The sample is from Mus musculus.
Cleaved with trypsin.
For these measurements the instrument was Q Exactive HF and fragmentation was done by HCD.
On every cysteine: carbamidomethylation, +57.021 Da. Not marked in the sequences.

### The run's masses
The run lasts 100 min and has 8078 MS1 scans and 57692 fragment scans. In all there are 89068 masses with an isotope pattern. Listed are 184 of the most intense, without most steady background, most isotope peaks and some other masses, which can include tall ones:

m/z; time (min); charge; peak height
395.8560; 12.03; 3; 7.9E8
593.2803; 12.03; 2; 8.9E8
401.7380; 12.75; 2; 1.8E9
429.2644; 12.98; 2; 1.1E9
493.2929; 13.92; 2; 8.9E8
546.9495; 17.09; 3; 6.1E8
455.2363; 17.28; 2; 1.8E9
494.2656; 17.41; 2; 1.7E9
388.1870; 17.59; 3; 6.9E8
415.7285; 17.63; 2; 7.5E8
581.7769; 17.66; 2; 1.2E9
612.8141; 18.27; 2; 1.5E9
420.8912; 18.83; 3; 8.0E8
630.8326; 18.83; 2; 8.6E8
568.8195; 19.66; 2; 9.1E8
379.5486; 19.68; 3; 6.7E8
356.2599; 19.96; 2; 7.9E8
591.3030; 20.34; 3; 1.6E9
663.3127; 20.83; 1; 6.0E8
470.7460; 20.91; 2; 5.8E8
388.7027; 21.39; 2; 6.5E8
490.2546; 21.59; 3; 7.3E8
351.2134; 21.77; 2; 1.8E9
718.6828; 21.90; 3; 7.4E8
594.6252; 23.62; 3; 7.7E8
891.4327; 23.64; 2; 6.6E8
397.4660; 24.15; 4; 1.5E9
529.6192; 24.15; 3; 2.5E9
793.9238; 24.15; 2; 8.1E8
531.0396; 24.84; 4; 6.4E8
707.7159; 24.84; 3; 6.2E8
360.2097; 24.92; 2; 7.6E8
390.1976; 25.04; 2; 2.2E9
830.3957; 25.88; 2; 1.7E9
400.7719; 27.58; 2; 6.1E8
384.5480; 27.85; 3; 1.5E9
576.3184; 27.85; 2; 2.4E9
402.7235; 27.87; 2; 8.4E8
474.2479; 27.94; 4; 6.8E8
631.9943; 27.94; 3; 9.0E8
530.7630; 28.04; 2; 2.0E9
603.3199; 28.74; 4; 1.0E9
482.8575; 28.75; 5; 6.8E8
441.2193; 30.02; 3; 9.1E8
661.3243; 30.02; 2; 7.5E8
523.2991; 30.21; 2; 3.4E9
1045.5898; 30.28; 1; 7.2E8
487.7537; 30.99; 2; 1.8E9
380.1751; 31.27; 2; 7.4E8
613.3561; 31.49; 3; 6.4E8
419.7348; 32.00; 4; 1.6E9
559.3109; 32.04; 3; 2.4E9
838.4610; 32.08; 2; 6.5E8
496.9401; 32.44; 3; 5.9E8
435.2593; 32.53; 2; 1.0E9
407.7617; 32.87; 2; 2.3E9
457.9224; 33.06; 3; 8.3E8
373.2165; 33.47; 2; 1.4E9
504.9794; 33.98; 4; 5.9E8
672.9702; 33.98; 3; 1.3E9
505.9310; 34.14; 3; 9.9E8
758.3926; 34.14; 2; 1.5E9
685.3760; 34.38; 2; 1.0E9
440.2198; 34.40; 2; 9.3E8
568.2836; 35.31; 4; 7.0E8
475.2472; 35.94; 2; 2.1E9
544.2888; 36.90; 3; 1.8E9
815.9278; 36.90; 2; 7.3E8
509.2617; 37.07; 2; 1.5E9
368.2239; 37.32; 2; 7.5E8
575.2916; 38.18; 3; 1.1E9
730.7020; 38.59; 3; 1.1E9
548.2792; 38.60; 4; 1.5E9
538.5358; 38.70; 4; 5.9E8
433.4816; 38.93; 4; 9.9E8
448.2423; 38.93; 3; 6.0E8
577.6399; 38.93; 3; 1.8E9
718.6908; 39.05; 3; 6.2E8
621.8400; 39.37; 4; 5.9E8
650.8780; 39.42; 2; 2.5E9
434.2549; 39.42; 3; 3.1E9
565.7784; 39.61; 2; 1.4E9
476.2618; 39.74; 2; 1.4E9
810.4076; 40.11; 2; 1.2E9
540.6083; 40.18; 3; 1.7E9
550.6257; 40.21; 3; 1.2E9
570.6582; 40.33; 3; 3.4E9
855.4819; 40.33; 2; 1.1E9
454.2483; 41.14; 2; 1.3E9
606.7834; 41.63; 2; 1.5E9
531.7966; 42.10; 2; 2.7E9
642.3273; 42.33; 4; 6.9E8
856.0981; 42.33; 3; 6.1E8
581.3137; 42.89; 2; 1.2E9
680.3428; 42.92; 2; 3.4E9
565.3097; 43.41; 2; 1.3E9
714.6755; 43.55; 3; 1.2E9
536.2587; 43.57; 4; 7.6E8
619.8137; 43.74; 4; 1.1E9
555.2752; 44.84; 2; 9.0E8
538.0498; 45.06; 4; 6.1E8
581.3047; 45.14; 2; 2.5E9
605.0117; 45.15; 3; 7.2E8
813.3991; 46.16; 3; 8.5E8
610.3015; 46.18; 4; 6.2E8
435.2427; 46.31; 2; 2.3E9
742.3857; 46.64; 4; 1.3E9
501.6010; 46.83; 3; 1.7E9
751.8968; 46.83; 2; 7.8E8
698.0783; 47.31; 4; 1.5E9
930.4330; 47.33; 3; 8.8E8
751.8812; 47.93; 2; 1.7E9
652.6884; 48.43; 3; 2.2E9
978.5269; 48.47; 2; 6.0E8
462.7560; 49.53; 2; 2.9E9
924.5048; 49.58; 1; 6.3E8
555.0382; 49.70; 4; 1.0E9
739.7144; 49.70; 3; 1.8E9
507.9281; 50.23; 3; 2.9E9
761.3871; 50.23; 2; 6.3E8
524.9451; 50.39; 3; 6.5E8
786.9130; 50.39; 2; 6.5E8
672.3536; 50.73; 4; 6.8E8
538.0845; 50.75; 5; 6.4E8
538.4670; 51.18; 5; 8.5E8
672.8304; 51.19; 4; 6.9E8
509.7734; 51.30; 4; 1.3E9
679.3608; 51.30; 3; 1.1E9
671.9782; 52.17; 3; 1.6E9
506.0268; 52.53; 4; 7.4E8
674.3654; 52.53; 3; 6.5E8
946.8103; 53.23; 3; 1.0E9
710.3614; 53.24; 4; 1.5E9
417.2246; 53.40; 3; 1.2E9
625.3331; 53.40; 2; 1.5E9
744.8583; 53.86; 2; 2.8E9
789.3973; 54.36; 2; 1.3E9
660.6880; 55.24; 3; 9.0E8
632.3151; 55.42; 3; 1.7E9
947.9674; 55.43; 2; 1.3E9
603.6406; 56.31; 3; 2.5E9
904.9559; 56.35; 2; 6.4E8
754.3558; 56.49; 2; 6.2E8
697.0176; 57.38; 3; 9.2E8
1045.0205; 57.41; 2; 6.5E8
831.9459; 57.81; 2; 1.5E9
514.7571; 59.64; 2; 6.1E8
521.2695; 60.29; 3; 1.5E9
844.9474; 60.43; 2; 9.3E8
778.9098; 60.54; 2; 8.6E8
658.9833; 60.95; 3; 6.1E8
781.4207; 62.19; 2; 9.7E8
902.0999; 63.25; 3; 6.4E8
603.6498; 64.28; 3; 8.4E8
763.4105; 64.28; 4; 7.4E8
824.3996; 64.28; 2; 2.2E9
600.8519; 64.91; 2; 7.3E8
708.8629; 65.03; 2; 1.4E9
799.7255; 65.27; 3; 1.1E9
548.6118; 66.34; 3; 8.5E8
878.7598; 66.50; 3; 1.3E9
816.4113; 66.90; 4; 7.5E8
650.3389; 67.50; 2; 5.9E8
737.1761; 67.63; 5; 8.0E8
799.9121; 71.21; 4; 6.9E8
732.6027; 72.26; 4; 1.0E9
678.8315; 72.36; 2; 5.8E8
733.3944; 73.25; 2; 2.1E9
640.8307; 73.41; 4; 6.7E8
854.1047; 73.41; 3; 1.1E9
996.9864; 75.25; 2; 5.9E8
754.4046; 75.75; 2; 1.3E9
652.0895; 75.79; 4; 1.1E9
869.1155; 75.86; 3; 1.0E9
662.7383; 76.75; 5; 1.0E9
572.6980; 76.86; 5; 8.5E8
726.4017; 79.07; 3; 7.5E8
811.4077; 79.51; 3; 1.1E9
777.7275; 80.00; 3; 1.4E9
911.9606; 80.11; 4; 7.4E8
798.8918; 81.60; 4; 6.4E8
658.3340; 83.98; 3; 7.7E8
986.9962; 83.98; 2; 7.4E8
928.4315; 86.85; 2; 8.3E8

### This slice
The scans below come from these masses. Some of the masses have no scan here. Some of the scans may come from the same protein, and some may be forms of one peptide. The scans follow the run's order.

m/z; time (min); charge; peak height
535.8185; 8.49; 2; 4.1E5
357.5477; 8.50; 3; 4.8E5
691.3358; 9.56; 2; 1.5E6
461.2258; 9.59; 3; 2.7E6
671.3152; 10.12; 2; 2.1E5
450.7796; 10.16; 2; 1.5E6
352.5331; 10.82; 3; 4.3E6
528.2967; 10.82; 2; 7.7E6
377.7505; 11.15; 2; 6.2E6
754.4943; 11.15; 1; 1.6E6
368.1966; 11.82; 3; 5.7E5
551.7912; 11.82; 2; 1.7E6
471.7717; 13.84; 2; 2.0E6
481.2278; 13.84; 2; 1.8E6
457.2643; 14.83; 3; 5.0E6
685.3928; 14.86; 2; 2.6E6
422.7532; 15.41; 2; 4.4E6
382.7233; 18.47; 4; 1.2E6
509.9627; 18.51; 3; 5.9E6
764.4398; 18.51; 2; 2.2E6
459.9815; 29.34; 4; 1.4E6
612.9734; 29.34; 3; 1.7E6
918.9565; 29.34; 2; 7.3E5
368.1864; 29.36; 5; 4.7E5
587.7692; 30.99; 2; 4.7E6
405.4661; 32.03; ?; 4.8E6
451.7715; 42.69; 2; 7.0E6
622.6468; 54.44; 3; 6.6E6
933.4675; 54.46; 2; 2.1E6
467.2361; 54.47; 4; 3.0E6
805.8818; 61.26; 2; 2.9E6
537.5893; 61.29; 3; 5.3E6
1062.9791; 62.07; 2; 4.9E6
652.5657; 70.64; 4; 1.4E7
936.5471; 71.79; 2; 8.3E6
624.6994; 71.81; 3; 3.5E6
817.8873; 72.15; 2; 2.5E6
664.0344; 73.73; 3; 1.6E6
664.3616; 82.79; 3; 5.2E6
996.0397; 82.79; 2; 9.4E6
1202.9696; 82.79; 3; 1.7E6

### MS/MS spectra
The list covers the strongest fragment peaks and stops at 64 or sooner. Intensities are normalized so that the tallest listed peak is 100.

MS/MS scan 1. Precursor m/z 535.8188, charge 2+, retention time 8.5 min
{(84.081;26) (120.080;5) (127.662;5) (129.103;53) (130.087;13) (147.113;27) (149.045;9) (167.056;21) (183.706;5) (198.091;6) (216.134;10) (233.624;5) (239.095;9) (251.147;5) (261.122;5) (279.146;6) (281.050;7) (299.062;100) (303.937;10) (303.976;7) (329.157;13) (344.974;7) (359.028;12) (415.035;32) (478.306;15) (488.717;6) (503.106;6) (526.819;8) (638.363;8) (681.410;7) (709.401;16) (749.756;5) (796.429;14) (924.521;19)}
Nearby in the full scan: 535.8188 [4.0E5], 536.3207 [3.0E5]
Likeliest peptide: DGRPLVASKK (0.99)
Source protein: Titin (Ttn, A2ASS6)
Ion assignments: 147.11 [y1], 478.31 [y9^2], 329.16 [b3], 638.36 [b6], 709.40 [b7], 796.43 [b8], 924.52 [b9], 129.10 [y1-H2O], 130.09 [y1-NH3], 526.82 [parent-H2O^2], 84.08 [K-NH3 immonium]

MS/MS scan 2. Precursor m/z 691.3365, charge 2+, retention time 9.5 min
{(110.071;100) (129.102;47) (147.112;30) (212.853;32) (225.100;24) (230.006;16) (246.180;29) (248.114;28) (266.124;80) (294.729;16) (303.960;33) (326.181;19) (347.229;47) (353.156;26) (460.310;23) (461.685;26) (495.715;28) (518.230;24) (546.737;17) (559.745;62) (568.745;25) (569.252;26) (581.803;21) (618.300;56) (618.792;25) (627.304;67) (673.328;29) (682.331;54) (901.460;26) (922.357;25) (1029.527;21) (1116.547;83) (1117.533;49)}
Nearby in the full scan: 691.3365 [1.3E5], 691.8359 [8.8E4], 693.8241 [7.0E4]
Likeliest peptide: AGHSQCSGHLTVK (0.99)
Source protein: Titin (Ttn, A2ASS6)
Ion assignments: 147.11 [y1], 246.18 [y2], 347.23 [y3], 460.31 [y4], 901.46 [y8], 1029.53 [y9], 1116.55 [y10], 627.30 [y11^2], 266.12 [b3], 353.16 [b4], 922.36 [b9], 461.69 [b9^2], 518.23 [b10^2], 568.75 [b11^2], 129.10 [y1-H2O], 618.30 [y11-H2O^2], 618.79 [y11-NH3^2], 248.11 [b3-H2O], 559.75 [b11-H2O^2], 682.33 [parent-H2O^2], 225.10 [internal-HS], 110.07 [H immonium], 569.25 [b11^2 isotope]

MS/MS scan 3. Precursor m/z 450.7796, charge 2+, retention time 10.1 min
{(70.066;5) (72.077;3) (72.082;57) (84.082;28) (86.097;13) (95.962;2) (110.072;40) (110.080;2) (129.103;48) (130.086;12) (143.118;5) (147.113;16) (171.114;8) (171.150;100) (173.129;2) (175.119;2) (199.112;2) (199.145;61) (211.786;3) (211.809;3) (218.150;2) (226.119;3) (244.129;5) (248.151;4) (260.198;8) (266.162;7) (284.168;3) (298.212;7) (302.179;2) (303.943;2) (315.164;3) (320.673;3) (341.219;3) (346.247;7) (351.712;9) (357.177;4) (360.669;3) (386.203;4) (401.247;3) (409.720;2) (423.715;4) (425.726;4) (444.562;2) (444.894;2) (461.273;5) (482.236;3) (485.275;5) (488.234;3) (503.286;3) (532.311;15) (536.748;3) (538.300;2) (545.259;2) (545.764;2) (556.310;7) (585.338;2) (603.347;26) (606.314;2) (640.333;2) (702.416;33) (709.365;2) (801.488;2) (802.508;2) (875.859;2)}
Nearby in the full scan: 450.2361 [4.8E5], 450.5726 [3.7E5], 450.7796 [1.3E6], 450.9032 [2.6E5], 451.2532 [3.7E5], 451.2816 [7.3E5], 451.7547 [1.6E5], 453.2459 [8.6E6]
Likeliest peptide: VVVAADKAK (0.99)
Source protein: Titin (Ttn, A2ASS6)
Ion assignments: 147.11 [y1], 218.15 [y2], 346.25 [y3], 461.27 [y4], 532.31 [y5], 603.35 [y6], 302.18 [y6^2], 702.42 [y7], 351.71 [y7^2], 801.49 [y8], 401.25 [y8^2], 199.15 [b2], 298.21 [b3], 129.10 [y1-H2O], 130.09 [y1-NH3], 585.34 [y6-H2O], 171.15 [a2], 143.12 [internal-VA-CO], 171.11 [internal-VA], 244.13 [internal-DK], 341.22 [internal-VVAA], 357.18 [internal-VAAD], 386.20 [internal-AADK], 72.08 [V immonium], 84.08 [K-NH3 immonium]

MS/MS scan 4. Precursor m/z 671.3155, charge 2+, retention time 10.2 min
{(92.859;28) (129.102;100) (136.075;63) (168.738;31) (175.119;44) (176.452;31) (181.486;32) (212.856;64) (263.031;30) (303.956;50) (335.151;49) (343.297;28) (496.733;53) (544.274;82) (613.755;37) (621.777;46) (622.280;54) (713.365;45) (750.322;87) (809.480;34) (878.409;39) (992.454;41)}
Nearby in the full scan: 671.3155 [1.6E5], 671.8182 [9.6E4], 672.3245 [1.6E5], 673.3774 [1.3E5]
Likeliest peptide: VSYNKQTGECR (0.99)
Source protein: Titin (Ttn, A2ASS6)
Ion assignments: 175.12 [y1], 335.15 [y2], 750.32 [y6], 878.41 [y7], 992.45 [y8], 496.73 [y8^2], 621.78 [y10^2], 136.08 [Y immonium], 622.28 [y10^2 isotope]

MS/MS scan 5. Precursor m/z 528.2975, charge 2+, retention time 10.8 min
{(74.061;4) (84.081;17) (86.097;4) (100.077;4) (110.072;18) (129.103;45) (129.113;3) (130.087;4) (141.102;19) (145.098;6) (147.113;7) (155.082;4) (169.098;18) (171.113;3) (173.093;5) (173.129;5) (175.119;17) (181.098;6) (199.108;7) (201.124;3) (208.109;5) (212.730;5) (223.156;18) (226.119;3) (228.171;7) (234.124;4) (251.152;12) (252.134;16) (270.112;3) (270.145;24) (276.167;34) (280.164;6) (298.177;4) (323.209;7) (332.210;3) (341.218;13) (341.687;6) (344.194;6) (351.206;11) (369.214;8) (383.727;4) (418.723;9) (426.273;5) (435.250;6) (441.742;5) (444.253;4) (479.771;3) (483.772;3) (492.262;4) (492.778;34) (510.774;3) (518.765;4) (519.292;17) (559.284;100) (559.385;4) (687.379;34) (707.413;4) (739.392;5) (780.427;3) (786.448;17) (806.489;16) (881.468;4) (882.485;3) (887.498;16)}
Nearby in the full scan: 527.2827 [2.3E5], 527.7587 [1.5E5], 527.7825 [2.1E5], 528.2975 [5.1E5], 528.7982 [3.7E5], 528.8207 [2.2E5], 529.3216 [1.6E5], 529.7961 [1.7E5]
Likeliest peptide: APTVKPGETR (0.99)
Source protein: Titin (Ttn, A2ASS6)
Ion assignments: 175.12 [y1], 276.17 [y2], 559.28 [y5], 687.38 [y6], 344.19 [y6^2], 786.45 [y7], 887.50 [y8], 444.25 [y8^2], 492.78 [y9^2], 169.10 [b2], 270.15 [b3], 369.21 [b4], 780.43 [b8], 881.47 [b9], 435.25 [y8-H2O^2], 483.77 [y9-H2O^2], 252.13 [b3-H2O], 351.21 [b4-H2O], 141.10 [a2], 341.22 [a4], 519.29 [parent-H2O^2], 155.08 [internal-PG], 171.11 [internal-PT-CO], 173.13 [internal-TV-CO], 181.10 [internal-PT-H2O], 199.11 [internal-PT], 201.12 [internal-TV], 228.17 [internal-VK], 280.16 [internal-PTV-H2O], 298.18 [internal-PTV], 426.27 [internal-PTVK], 74.06 [T immonium], 84.08 [K-NH3 immonium], 129.11 [R immonium]

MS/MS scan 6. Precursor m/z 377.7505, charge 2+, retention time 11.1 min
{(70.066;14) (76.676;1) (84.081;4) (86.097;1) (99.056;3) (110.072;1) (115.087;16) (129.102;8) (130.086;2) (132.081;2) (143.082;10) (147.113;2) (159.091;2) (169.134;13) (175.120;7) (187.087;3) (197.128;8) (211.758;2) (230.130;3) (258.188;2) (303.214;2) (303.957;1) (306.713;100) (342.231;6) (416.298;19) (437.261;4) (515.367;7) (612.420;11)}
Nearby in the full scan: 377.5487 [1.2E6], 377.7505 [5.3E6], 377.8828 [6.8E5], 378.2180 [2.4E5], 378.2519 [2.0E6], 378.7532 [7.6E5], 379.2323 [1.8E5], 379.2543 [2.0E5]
Likeliest peptide: AAPVIKR (0.99)
Source protein: Titin (Ttn, A2ASS6)
Ion assignments: 175.12 [y1], 303.21 [y2], 416.30 [y3], 515.37 [y4], 258.19 [y4^2], 612.42 [y5], 306.71 [y5^2], 342.23 [y6^2], 143.08 [b2], 115.09 [a2], 169.13 [internal-PV-CO], 197.13 [internal-PV], 70.07 [P immonium], 84.08 [K-NH3 immonium], 86.10 [L/I immonium]

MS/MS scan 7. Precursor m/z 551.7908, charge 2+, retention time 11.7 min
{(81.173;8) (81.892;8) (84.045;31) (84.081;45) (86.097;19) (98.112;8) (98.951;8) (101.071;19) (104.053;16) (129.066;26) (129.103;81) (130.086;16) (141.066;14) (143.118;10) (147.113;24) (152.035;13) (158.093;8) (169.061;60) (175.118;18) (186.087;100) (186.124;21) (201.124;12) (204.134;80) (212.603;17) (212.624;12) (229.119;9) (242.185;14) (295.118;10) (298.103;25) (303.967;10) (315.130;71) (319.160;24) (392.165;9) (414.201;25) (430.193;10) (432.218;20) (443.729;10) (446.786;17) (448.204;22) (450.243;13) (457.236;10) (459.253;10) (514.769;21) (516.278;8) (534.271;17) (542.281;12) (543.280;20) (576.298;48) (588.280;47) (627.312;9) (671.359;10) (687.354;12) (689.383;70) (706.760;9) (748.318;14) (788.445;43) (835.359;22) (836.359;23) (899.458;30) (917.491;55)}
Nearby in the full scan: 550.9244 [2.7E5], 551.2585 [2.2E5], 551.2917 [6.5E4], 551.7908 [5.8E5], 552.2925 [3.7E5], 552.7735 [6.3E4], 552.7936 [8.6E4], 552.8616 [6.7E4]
Likeliest peptide: GQEVIKEDGK (0.99)
Source protein: Titin (Ttn, A2ASS6)
Ion assignments: 147.11 [y1], 204.13 [y2], 319.16 [y3], 448.20 [y4], 576.30 [y5], 689.38 [y6], 788.45 [y7], 917.49 [y8], 459.25 [y8^2], 186.09 [b2], 315.13 [b3], 414.20 [b4], 129.10 [y1-H2O], 130.09 [y1-NH3], 186.12 [y2-H2O], 430.19 [y4-H2O], 450.24 [y8-H2O^2], 514.77 [y9-NH3^2], 169.06 [b2-NH3], 298.10 [b3-NH3], 158.09 [a2], 543.28 [parent-NH3^2], 201.12 [internal-EV-CO], 229.12 [internal-EV], 242.19 [internal-IK], 84.05 [E-H2O immonium], 84.08 [K-NH3 immonium], 86.10 [L/I immonium], 101.07 [Q immonium]

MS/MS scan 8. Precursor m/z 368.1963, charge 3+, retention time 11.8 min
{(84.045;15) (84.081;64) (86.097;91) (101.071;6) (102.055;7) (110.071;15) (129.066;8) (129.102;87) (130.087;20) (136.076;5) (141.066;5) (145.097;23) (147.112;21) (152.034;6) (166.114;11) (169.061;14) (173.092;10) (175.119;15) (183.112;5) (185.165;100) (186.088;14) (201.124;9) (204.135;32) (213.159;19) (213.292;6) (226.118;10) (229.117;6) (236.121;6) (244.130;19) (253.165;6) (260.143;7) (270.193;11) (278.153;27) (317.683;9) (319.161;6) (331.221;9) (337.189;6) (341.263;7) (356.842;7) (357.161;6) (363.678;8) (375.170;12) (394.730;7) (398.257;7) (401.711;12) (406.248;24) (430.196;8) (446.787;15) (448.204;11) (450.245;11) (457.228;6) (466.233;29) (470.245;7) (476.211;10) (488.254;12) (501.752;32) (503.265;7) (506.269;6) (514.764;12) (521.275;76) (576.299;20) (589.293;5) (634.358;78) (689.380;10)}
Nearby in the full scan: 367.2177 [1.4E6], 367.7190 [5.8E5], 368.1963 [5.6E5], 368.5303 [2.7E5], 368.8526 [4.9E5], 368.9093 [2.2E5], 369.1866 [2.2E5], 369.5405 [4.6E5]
The same neutral mass as scan 7, in a different charge state and at about the same time. The peaks in common include that scan's b2, y1, y2, y3, y4, y5 and y6.
Likeliest peptide: GQEVIKEDGK (0.99)
Source protein: Titin (Ttn, A2ASS6)
Ion assignments: 147.11 [y1], 204.14 [y2], 319.16 [y3], 448.20 [y4], 576.30 [y5], 689.38 [y6], 394.73 [y7^2], 186.09 [b2], 129.10 [y1-H2O], 130.09 [y1-NH3], 430.20 [y4-H2O], 450.25 [y8-H2O^2], 514.76 [y9-NH3^2], 169.06 [b2-NH3], 84.05 [E-H2O immonium], 84.08 [K-NH3 immonium], 86.10 [L/I immonium], 101.07 [Q immonium], 102.06 [E immonium]

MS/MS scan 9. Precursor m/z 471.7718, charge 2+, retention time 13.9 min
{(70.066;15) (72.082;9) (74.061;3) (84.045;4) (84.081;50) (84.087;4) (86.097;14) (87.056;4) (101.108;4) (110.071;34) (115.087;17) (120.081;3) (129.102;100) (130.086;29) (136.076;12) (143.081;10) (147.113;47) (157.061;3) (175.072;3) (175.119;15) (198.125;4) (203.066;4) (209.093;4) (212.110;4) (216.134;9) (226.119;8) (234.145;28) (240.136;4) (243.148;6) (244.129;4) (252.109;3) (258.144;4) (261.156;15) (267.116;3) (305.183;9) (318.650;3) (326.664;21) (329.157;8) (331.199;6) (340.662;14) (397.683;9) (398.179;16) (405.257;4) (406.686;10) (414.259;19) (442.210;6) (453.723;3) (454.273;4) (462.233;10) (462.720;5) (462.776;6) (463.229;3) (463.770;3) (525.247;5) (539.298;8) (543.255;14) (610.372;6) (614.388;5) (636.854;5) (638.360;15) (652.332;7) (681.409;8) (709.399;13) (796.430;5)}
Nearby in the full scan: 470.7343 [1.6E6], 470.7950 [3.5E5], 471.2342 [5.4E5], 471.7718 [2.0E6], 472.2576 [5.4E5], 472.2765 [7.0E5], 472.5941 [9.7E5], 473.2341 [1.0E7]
Relative to scan 1, the neutral mass is about 128.09 Da lighter. The peaks in common include scan 1's b3, b6, b7, b8 and y1. Moved by the same mass, divided by the ion's charge: that scan's y9^2 to 414.26 (y8^2 here).
Likeliest peptide: DGRPLVASK (0.99)
Source protein: Titin (Ttn, A2ASS6)
Ion assignments: 147.11 [y1], 234.15 [y2], 305.18 [y3], 614.39 [y6], 414.26 [y8^2], 329.16 [b3], 539.30 [b5], 638.36 [b6], 709.40 [b7], 796.43 [b8], 129.10 [y1-H2O], 130.09 [y1-NH3], 216.13 [y2-H2O], 405.26 [y8-H2O^2], 610.37 [a6], 681.41 [a7], 240.14 [internal-VAS-H2O], 258.14 [internal-VAS], 70.07 [P immonium], 72.08 [V immonium], 84.08 [K-NH3 immonium], 86.10 [L/I immonium], 101.11 [K immonium]

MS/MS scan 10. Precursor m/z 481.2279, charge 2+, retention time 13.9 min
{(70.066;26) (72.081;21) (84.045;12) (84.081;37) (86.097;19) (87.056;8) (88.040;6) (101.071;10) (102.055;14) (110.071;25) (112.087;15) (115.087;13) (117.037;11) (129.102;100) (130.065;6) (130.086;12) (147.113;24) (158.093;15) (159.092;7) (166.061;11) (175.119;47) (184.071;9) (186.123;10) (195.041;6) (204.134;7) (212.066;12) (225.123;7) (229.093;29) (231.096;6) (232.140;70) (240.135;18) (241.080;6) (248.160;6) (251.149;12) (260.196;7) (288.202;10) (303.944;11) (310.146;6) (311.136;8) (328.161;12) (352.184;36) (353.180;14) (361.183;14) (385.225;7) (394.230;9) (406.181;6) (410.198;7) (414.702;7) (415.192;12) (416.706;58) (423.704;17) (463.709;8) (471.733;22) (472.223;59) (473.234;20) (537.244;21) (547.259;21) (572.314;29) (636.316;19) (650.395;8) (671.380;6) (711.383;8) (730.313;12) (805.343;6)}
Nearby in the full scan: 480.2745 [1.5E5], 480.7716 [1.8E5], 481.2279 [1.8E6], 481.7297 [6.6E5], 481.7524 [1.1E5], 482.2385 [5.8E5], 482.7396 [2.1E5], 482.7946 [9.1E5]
Likeliest peptide: EERWEGR (0.99)
Source protein: Titin (Ttn, A2ASS6)
Ion assignments: 175.12 [y1], 232.14 [y2], 361.18 [y3], 547.26 [y4], 352.18 [y5^2], 416.71 [y6^2], 415.19 [b3], 730.31 [b5], 158.09 [y1-NH3], 241.08 [b2-H2O], 102.06 [a1], 231.10 [a2], 472.22 [parent-H2O^2], 84.05 [E-H2O immonium], 112.09 [R-NH3 immonium], 159.09 [W immonium]

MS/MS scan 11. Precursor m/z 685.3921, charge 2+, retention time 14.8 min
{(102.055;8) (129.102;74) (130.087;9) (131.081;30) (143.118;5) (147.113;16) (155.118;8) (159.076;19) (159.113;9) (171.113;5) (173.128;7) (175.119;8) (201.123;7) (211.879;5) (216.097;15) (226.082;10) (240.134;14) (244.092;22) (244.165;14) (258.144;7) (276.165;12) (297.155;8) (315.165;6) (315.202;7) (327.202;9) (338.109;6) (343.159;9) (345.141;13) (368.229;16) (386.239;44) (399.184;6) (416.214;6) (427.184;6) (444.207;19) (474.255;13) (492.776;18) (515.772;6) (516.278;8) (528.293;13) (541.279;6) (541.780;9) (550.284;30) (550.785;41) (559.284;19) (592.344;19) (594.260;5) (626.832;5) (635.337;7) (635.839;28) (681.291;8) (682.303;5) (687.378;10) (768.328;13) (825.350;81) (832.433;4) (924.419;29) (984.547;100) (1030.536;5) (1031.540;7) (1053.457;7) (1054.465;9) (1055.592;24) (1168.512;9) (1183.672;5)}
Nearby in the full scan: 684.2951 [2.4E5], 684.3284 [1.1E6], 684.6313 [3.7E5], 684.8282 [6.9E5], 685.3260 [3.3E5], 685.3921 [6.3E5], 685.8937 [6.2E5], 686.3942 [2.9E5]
Against scan 5, the neutral mass is about 314.19 Da heavier. Shared peaks include that scan's y1, y2, y5, y6 and y9^2.
Likeliest peptide: SVKAPTVKPGETR (0.99)
Source protein: Titin (Ttn, A2ASS6)
Ion assignments: 175.12 [y1], 276.17 [y2], 559.28 [y5], 687.38 [y6], 984.55 [y9], 492.78 [y9^2], 1055.59 [y10], 528.29 [y10^2], 1183.67 [y11], 592.34 [y11^2], 315.20 [b3], 386.24 [b4], 368.23 [b4-H2O], 159.11 [a2], 102.06 [E immonium]

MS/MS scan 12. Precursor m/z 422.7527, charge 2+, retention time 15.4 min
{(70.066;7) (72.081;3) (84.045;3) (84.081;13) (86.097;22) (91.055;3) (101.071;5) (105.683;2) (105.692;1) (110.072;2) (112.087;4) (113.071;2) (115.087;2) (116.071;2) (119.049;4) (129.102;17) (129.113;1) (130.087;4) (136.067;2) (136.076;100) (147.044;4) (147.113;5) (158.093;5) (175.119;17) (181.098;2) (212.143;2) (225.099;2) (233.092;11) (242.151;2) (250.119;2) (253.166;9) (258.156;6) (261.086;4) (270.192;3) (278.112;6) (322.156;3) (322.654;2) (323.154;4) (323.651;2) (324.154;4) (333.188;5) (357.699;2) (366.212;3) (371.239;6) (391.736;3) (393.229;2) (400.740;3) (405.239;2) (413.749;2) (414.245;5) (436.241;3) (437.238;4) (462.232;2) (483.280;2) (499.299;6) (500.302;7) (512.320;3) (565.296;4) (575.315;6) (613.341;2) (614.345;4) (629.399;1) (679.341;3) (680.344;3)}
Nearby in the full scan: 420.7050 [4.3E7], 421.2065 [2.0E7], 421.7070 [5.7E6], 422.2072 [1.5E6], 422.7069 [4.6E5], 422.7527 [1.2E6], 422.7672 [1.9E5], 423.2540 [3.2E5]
Likeliest peptide: IRIEGTR (0.99)
Source protein: Titin (Ttn, A2ASS6)
Ion assignments: 175.12 [y1], 333.19 [y3], 462.23 [y4], 575.32 [y5], 366.21 [y6^2], 270.19 [b2], 512.32 [b4], 158.09 [y1-NH3], 258.16 [y2-H2O], 357.70 [y6-NH3^2], 253.17 [b2-NH3], 413.75 [parent-H2O^2], 414.25 [parent-NH3^2], 84.05 [E-H2O immonium], 86.10 [L/I immonium], 112.09 [R-NH3 immonium], 129.11 [R immonium]

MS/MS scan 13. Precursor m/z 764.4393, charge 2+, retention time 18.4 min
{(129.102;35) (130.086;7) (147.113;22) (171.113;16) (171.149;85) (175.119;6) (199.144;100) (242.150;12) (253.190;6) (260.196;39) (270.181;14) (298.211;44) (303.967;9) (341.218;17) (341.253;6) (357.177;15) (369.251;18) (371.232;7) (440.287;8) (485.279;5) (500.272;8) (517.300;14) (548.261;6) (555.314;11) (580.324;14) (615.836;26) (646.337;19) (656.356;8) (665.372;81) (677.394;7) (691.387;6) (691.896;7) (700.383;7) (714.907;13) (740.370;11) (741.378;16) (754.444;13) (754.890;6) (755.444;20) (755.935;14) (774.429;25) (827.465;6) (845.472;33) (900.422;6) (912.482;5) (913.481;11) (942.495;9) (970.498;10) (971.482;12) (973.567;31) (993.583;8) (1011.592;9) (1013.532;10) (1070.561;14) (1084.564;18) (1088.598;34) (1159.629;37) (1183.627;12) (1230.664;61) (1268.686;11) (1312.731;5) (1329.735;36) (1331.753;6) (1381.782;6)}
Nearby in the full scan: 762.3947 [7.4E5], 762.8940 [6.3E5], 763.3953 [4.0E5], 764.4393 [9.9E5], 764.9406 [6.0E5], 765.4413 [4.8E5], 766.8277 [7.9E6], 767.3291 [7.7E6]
Relative to scan 3, the neutral mass is about 627.32 Da heavier. Recurring here: that scan's b2, b3 and y1. Shifted by that mass: that scan's y2 to 845.47 (y7 here), y3 to 973.57 (y8 here), y4 to 1088.60 (y9 here), y5 to 1159.63 (y10 here), y6 to 1230.66 (y11 here).
Likeliest peptide: VVVAADKAKEQELK (0.99)
Source protein: Titin (Ttn, A2ASS6)
Ion assignments: 147.11 [y1], 260.20 [y2], 517.30 [y4], 646.34 [y5], 774.43 [y6], 845.47 [y7], 973.57 [y8], 1088.60 [y9], 1159.63 [y10], 580.32 [y10^2], 1230.66 [y11], 615.84 [y11^2], 1329.74 [y12], 665.37 [y12^2], 714.91 [y13^2], 199.14 [b2], 298.21 [b3], 369.25 [b4], 440.29 [b5], 555.31 [b6], 754.44 [b8], 1011.59 [b10], 1268.69 [b12], 1381.78 [b13], 691.39 [b13^2], 129.10 [y1-H2O], 130.09 [y1-NH3], 371.23 [y3-H2O], 500.27 [y4-NH3], 827.47 [y7-H2O], 993.58 [b10-H2O], 171.15 [a2], 341.25 [a4], 755.44 [parent-H2O^2], 755.94 [parent-NH3^2], 171.11 [internal-VA], 242.15 [internal-VAA], 270.18 [internal-VVA], 341.22 [internal-VVAA], 357.18 [internal-VAAD]

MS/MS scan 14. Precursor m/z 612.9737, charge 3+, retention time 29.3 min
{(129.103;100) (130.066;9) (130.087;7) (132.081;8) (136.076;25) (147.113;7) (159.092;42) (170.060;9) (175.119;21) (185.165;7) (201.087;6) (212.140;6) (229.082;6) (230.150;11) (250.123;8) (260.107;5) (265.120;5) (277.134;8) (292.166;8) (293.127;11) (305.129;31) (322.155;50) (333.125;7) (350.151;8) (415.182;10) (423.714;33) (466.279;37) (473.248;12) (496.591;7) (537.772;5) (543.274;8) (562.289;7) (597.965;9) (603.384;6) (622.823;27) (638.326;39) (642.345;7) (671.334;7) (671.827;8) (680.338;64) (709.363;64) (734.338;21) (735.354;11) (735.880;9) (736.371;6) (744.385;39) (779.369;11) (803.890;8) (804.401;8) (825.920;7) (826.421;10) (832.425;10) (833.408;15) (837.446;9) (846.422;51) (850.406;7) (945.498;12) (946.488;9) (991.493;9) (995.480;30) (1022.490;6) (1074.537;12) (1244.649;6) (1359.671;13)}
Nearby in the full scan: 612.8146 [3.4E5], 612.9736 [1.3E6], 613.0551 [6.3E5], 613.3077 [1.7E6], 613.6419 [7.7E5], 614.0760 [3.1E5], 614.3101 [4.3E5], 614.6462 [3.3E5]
Likeliest peptide: WYKDGIEVHAGDKYR (0.99)
Source protein: Titin (Ttn, A2ASS6)
Ion assignments: 175.12 [y1], 466.28 [y3], 638.33 [y5], 709.36 [y6], 846.42 [y7], 423.71 [y7^2], 945.50 [y8], 473.25 [y8^2], 1074.54 [y9], 537.77 [y9^2], 1244.65 [y11], 622.82 [y11^2], 1359.67 [y12], 680.34 [y12^2], 744.39 [y13^2], 496.59 [y13^3], 825.92 [y14^2], 350.15 [b2], 991.49 [b8], 671.33 [y12-H2O^2], 671.83 [y12-NH3^2], 735.88 [y13-NH3^2], 322.16 [a2], 292.17 [internal-YK], 415.18 [internal-DGIE], 136.08 [Y immonium], 159.09 [W immonium], 826.42 [y14^2 isotope]

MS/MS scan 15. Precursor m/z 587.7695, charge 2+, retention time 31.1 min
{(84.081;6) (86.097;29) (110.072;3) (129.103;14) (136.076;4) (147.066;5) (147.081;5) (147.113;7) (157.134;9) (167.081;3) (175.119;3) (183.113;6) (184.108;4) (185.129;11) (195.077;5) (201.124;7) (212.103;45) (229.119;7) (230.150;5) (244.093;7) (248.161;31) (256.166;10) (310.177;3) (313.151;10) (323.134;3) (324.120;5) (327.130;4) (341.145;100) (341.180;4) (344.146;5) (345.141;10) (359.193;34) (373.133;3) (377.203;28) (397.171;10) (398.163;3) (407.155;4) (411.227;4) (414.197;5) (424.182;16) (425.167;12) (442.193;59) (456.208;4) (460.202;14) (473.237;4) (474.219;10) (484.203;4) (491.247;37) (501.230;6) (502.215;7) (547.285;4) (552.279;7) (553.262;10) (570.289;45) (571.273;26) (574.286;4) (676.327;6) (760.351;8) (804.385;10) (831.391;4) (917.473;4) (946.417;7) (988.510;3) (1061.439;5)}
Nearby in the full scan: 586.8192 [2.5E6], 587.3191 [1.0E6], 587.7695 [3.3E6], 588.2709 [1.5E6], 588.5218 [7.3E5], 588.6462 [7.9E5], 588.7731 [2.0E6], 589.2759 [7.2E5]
Likeliest peptide: LDDAGEYTYK (0.90)
Source protein: Titin (Ttn, A2ASS6)
Ion assignments: 147.11 [y1], 310.18 [y2], 411.23 [y3], 574.29 [y4], 760.35 [y6], 831.39 [y7], 946.42 [y8], 1061.44 [y9], 229.12 [b2], 344.15 [b3], 129.10 [y1-H2O], 397.17 [b4-H2O], 201.12 [a2], 84.08 [K-NH3 immonium], 86.10 [L/I immonium], 136.08 [Y immonium]

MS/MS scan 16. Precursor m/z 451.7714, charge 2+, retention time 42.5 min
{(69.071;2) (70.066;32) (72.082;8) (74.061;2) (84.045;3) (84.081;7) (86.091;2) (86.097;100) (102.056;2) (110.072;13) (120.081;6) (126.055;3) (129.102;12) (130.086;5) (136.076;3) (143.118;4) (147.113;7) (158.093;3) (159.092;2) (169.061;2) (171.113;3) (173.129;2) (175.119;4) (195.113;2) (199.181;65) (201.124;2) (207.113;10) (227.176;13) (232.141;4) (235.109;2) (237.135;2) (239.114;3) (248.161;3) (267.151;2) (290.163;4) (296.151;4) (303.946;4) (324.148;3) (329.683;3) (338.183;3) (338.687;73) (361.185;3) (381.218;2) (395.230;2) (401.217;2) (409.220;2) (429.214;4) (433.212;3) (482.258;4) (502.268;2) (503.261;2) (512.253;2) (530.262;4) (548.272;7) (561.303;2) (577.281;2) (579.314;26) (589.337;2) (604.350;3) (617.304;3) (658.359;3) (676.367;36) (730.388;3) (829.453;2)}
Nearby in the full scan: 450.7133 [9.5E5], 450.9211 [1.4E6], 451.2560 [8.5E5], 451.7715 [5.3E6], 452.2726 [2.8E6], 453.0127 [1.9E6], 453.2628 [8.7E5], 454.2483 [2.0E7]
Likeliest peptide: LIPPSFTK (0.50); else IIPPSFTK (0.50)
The I/L forms fit the peaks equally well.
Source protein: Titin (Ttn, A2ASS6)
Ion assignments, taking the likeliest candidate: 147.11 [y1], 248.16 [y2], 395.23 [y3], 482.26 [y4], 579.31 [y5], 290.16 [y5^2], 676.37 [y6], 338.69 [y6^2], 227.18 [b2], 129.10 [y1-H2O], 130.09 [y1-NH3], 561.30 [y5-H2O], 658.36 [y6-H2O], 329.68 [y6-H2O^2], 199.18 [a2], 195.11 [internal-PP], 207.11 [internal-SF-CO], 235.11 [internal-SF], 429.21 [internal-PPSF], 433.21 [internal-PSFT], 530.26 [internal-PPSFT], 70.07 [P immonium], 74.06 [T immonium], 84.08 [K-NH3 immonium], 86.10 [L/I immonium], 120.08 [F immonium]

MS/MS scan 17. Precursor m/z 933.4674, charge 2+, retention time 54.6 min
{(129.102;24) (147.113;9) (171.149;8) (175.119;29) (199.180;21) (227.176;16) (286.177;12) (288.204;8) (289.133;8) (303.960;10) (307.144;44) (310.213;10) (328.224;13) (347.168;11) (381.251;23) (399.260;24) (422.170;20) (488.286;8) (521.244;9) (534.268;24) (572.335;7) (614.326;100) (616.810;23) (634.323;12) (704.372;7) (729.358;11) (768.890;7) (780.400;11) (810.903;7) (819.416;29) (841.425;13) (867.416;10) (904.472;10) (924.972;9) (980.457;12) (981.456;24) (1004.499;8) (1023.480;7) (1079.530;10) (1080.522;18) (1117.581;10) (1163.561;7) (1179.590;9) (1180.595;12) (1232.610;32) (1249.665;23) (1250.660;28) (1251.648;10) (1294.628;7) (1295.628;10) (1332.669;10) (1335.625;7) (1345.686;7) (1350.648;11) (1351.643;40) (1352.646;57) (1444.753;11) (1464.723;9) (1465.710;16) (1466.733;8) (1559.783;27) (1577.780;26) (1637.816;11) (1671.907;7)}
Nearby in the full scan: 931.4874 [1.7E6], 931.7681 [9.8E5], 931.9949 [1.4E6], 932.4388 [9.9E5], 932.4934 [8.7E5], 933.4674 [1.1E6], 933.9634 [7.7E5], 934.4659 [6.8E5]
Likeliest peptide: VRYDGIHYLDIVDCK (0.99)
Source protein: Titin (Ttn, A2ASS6)
Ion assignments: 147.11 [y1], 307.14 [y2], 422.17 [y3], 521.24 [y4], 634.32 [y5], 1332.67 [y11], 534.27 [b4], 704.37 [b6], 841.43 [b7], 1004.50 [b8], 1117.58 [b9], 1232.61 [b10], 616.81 [b10^2], 1345.69 [b11], 1444.75 [b12], 1559.78 [b13], 780.40 [b13^2], 129.10 [y1-H2O], 289.13 [y2-H2O]

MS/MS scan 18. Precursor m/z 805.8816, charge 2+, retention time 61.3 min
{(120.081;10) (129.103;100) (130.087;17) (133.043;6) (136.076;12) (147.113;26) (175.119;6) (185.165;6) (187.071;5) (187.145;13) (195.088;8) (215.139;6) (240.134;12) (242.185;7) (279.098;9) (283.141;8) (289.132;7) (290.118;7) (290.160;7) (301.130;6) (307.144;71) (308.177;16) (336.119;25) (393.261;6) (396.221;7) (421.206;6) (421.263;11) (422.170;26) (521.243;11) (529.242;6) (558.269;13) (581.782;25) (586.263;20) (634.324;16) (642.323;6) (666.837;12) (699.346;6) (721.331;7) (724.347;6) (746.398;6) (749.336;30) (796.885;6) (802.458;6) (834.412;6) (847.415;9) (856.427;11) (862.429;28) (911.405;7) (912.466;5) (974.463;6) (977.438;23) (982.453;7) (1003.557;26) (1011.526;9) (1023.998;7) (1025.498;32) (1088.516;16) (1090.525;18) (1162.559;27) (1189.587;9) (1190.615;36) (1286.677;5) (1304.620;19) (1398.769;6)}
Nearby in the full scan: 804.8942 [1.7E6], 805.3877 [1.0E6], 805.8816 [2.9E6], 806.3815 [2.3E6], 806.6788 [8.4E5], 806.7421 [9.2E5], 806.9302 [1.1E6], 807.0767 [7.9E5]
Against scan 17, the neutral mass is about 255.17 Da lighter. Shared peaks include scan 17's y1, y2, y3, y4 and y5. Shifted by that mass: that scan's b4 to 279.10 (b2 here), b7 to 586.26 (b5 here), b10 to 977.44 (b8 here), b11 to 1090.53 (b9 here), b12 to 1189.59 (b10 here).
Likeliest peptide: YDGIHYLDIVDCK (0.99)
Source protein: Titin (Ttn, A2ASS6)
Ion assignments: 147.11 [y1], 307.14 [y2], 422.17 [y3], 521.24 [y4], 634.32 [y5], 862.43 [y7], 1025.50 [y8], 1162.56 [y9], 581.78 [y9^2], 666.84 [y11^2], 724.35 [y12^2], 279.10 [b2], 336.12 [b3], 586.26 [b5], 977.44 [b8], 1090.53 [b9], 1189.59 [b10], 1304.62 [b11], 129.10 [y1-H2O], 130.09 [y1-NH3], 289.13 [y2-H2O], 290.12 [y2-NH3], 558.27 [a5], 301.13 [internal-HY], 529.24 [internal-HYLD], 133.04 [C(cam) immonium], 136.08 [Y immonium]

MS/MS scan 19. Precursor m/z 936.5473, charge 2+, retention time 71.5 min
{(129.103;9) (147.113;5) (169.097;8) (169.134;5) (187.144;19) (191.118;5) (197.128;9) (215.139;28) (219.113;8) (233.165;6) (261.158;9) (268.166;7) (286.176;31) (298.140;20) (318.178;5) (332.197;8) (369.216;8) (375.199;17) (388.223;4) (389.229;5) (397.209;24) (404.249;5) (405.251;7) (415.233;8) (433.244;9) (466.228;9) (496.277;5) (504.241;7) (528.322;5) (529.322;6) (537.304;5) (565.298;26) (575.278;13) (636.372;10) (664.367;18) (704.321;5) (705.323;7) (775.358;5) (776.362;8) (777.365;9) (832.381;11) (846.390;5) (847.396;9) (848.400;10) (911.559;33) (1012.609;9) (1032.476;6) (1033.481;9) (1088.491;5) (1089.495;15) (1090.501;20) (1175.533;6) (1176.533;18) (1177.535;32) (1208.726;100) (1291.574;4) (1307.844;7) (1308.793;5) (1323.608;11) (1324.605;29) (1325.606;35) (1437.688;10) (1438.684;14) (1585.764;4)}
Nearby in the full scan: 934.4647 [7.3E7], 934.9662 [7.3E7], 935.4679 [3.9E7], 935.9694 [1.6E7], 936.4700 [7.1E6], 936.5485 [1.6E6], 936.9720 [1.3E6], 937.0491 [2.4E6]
Likeliest peptide: VPAPAEVPVTPPTLVSGLK (0.90)
Source protein: Titin (Ttn, A2ASS6)
Ion assignments: 147.11 [y1], 404.25 [y4], 911.56 [y9], 1012.61 [y10], 1208.73 [y12], 197.13 [b2], 268.17 [b3], 565.30 [b6], 664.37 [b7], 129.10 [y1-H2O], 169.13 [a2], 537.30 [a6], 636.37 [a7], 298.14 [internal-PAE], 397.21 [internal-PAEV], 466.23 [internal-PAPAE]

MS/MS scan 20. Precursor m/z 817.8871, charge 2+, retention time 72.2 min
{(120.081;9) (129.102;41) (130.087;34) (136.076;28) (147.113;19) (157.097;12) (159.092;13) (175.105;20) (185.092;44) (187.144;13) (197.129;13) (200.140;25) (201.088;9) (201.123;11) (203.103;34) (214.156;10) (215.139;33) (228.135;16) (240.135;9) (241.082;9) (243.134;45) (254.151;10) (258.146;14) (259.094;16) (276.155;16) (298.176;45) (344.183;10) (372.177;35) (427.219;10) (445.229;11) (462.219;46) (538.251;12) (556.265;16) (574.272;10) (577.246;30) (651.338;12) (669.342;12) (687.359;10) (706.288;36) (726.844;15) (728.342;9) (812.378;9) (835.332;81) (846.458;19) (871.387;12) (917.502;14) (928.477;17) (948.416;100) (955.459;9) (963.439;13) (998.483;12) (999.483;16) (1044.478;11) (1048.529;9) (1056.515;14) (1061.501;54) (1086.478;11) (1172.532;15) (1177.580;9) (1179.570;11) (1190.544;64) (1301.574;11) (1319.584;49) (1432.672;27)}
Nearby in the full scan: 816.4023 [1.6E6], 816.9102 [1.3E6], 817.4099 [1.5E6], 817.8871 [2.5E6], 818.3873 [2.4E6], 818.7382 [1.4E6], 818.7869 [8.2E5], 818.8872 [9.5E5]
Likeliest peptide: TTLEELLEEDGEEK (0.99)
Source protein: Titin (Ttn, A2ASS6)
Ion assignments: 147.11 [y1], 276.16 [y2], 462.22 [y4], 577.25 [y5], 706.29 [y6], 835.33 [y7], 948.42 [y8], 1061.50 [y9], 1190.54 [y10], 1319.58 [y11], 1432.67 [y12], 203.10 [b2], 445.23 [b4], 574.27 [b5], 687.36 [b6], 129.10 [y1-H2O], 130.09 [y1-NH3], 258.15 [y2-H2O], 1044.48 [y9-NH3], 1172.53 [y10-H2O], 1301.57 [y11-H2O], 185.09 [b2-H2O], 298.18 [b3-H2O], 427.22 [b4-H2O], 556.27 [b5-H2O], 669.34 [b6-H2O], 175.11 [a2], 187.14 [internal-TL-CO], 197.13 [internal-TL-H2O], 215.14 [internal-TL], 241.08 [internal-EE-H2O], 243.13 [internal-LE], 259.09 [internal-EE], 344.18 [internal-TLE], 372.18 [internal-LEE]

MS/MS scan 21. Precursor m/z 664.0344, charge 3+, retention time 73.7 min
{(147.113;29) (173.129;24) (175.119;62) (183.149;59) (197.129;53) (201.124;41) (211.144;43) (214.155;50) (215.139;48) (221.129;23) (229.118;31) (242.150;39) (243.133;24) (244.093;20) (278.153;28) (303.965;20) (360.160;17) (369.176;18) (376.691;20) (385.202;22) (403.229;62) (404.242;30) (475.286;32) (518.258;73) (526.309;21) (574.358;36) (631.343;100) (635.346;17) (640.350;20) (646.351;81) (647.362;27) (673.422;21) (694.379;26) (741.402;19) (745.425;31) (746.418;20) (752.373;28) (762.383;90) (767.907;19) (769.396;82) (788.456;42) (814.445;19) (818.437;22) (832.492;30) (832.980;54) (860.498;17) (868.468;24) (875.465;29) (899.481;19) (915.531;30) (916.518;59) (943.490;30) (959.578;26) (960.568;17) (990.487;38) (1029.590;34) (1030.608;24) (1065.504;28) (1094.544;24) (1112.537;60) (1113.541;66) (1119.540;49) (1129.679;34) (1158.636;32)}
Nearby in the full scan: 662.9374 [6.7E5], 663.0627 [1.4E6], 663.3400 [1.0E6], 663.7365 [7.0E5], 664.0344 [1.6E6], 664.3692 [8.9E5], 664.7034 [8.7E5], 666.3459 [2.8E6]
Likeliest peptide: QLITFTQELQDVVAKEK (0.99)
Source protein: Titin (Ttn, A2ASS6)
Ion assignments: 147.11 [y1], 475.29 [y4], 574.36 [y5], 673.42 [y6], 788.46 [y7], 916.52 [y8], 1029.59 [y9], 1158.64 [y10], 694.38 [y12^2], 767.91 [y13^2], 818.44 [y14^2], 242.15 [b2], 899.48 [y8-NH3], 635.35 [y11-NH3^2], 814.45 [b7-H2O], 943.49 [b8-H2O], 214.16 [a2]

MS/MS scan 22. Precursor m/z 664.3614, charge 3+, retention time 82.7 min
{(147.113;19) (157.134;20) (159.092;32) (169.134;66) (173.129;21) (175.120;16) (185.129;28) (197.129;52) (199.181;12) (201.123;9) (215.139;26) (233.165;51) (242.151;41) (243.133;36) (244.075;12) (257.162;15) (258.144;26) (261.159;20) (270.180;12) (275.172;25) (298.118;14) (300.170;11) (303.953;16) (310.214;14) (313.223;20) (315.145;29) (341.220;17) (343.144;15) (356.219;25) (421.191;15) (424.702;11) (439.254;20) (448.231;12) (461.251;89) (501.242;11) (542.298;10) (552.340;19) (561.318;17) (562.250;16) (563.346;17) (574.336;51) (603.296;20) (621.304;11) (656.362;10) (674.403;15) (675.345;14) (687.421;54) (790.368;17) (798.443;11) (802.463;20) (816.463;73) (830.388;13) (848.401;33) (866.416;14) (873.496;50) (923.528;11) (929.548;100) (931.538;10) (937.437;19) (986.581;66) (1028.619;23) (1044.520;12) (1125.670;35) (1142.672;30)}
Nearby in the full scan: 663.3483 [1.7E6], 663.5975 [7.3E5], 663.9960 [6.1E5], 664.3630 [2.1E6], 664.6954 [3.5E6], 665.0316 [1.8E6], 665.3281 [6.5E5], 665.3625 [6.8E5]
Likeliest peptide: FLCTVSGTPVIEIIWQK (0.99)
Source protein: Titin (Ttn, A2ASS6)
Ion assignments: 147.11 [y1], 275.17 [y2], 461.25 [y3], 574.34 [y4], 687.42 [y5], 816.46 [y6], 929.55 [y7], 1028.62 [y8], 1125.67 [y9], 261.16 [b2], 421.19 [b3], 621.30 [b5], 866.42 [b8], 257.16 [y2-H2O], 258.14 [y2-NH3], 603.30 [b5-H2O], 848.40 [b8-H2O], 1044.52 [b10-H2O], 233.17 [a2], 169.13 [internal-PV-CO], 173.13 [internal-TV-CO], 197.13 [internal-PV], 201.12 [internal-TV], 215.14 [internal-IE-CO], 243.13 [internal-IE], 300.17 [internal-IW], 310.21 [internal-PVI], 315.15 [internal-WQ], 356.22 [internal-IEI], 439.25 [internal-PVIE], 542.30 [internal-EIIW], 552.34 [internal-PVIEI], 159.09 [W immonium]
Further peaks fit a co-eluting peptide: ALGVLAQLIWSR, 2+, precursor 663.90. Ions: 175.12 [y1], 185.13 [b2], 242.15 [b3], 341.22 [b4], 448.23 [y3], 561.32 [y4], 674.40 [y5], 802.46 [y6], 873.50 [y7], 986.58 [y8], 1142.67 [y10]

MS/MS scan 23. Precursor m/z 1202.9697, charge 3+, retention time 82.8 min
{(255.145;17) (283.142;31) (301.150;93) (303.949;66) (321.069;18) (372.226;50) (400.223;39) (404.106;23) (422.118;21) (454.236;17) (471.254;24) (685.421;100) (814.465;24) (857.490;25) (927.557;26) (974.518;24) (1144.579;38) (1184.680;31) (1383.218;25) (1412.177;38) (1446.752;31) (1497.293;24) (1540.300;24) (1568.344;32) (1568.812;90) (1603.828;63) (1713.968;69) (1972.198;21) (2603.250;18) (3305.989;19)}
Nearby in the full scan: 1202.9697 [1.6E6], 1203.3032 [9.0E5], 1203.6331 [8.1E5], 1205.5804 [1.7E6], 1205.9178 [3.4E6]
Likeliest peptide: VSNVAGSVECSADLFVKEPATFIEKLEPSQLLK at M+1 (0.90)
Source protein: Titin (Ttn, A2ASS6)
Ion assignments: 685.42 [y6], 814.47 [y7], 927.56 [y8], 1184.68 [y10], 1713.97 [y15], 857.49 [y15^2], 1446.75 [y25^2], 1603.83 [y29^2], 301.15 [b3], 400.22 [b4], 471.25 [b5], 283.14 [b3-H2O]

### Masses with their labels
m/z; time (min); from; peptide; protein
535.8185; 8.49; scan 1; DGRPLVASKK; Ttn
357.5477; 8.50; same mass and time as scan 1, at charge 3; DGRPLVASKK; Ttn
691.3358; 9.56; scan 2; AGHSQCSGHLTVK; Ttn
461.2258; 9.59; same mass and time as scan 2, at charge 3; AGHSQCSGHLTVK; Ttn
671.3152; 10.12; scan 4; VSYNKQTGECR; Ttn
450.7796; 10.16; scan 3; VVVAADKAK; Ttn
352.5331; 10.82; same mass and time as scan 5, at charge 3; APTVKPGETR; Ttn
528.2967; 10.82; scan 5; APTVKPGETR; Ttn
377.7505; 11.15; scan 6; AAPVIKR; Ttn
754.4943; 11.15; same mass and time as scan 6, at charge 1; AAPVIKR; Ttn
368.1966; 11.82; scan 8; GQEVIKEDGK; Ttn
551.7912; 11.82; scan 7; GQEVIKEDGK; Ttn
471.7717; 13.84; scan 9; DGRPLVASK; Ttn
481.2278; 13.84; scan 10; EERWEGR; Ttn
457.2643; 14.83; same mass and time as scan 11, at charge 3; SVKAPTVKPGETR; Ttn
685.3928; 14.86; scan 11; SVKAPTVKPGETR; Ttn
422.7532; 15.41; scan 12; IRIEGTR; Ttn
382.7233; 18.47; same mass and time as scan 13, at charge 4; VVVAADKAKEQELK; Ttn
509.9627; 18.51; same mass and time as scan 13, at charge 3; VVVAADKAKEQELK; Ttn
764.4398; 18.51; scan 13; VVVAADKAKEQELK; Ttn
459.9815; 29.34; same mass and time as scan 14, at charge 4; WYKDGIEVHAGDKYR; Ttn
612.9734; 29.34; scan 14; WYKDGIEVHAGDKYR; Ttn
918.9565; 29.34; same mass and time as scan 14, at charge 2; WYKDGIEVHAGDKYR; Ttn
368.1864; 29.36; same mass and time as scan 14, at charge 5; WYKDGIEVHAGDKYR; Ttn
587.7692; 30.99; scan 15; LDDAGEYTYK; Ttn
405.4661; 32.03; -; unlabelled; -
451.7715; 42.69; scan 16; LIPPSFTK (I or L uncertain); Ttn
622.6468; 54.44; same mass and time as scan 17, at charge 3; VRYDGIHYLDIVDCK; Ttn
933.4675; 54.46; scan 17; VRYDGIHYLDIVDCK; Ttn
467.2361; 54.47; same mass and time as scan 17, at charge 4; VRYDGIHYLDIVDCK; Ttn
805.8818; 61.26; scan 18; YDGIHYLDIVDCK; Ttn
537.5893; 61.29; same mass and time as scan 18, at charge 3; YDGIHYLDIVDCK; Ttn
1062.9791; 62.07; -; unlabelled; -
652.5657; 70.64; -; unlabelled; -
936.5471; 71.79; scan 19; VPAPAEVPVTPPTLVSGLK; Ttn
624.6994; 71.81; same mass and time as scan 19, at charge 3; VPAPAEVPVTPPTLVSGLK; Ttn
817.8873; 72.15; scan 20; TTLEELLEEDGEEK; Ttn
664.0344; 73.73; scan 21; QLITFTQELQDVVAKEK; Ttn
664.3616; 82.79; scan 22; FLCTVSGTPVIEIIWQK; Ttn
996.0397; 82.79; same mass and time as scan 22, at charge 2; FLCTVSGTPVIEIIWQK; Ttn
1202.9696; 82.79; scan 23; VSNVAGSVECSADLFVKEPATFIEKLEPSQLLK at M+1; Ttn

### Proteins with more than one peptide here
- Scans 1, 2, 3, 4, 5, 6, 7, 8, 9, 10, 11, 12, 13, 14, 15, 16, 17, 18, 19, 20, 21, 22 and 23: 22 peptides of Titin (Ttn, A2ASS6). These scans cover residues 372-378, 478-491, 859-871, 935-953, 1132-1142, 1267-1280, 1610-1616, 1895-1909, 2178-2194, 2213-2227, 2689-2698, 4342-4348, 4458-4474, 4848-4857, 4941-4950, 5168-5200, 5560-5567 and 5641-5653 of its 35213 residues.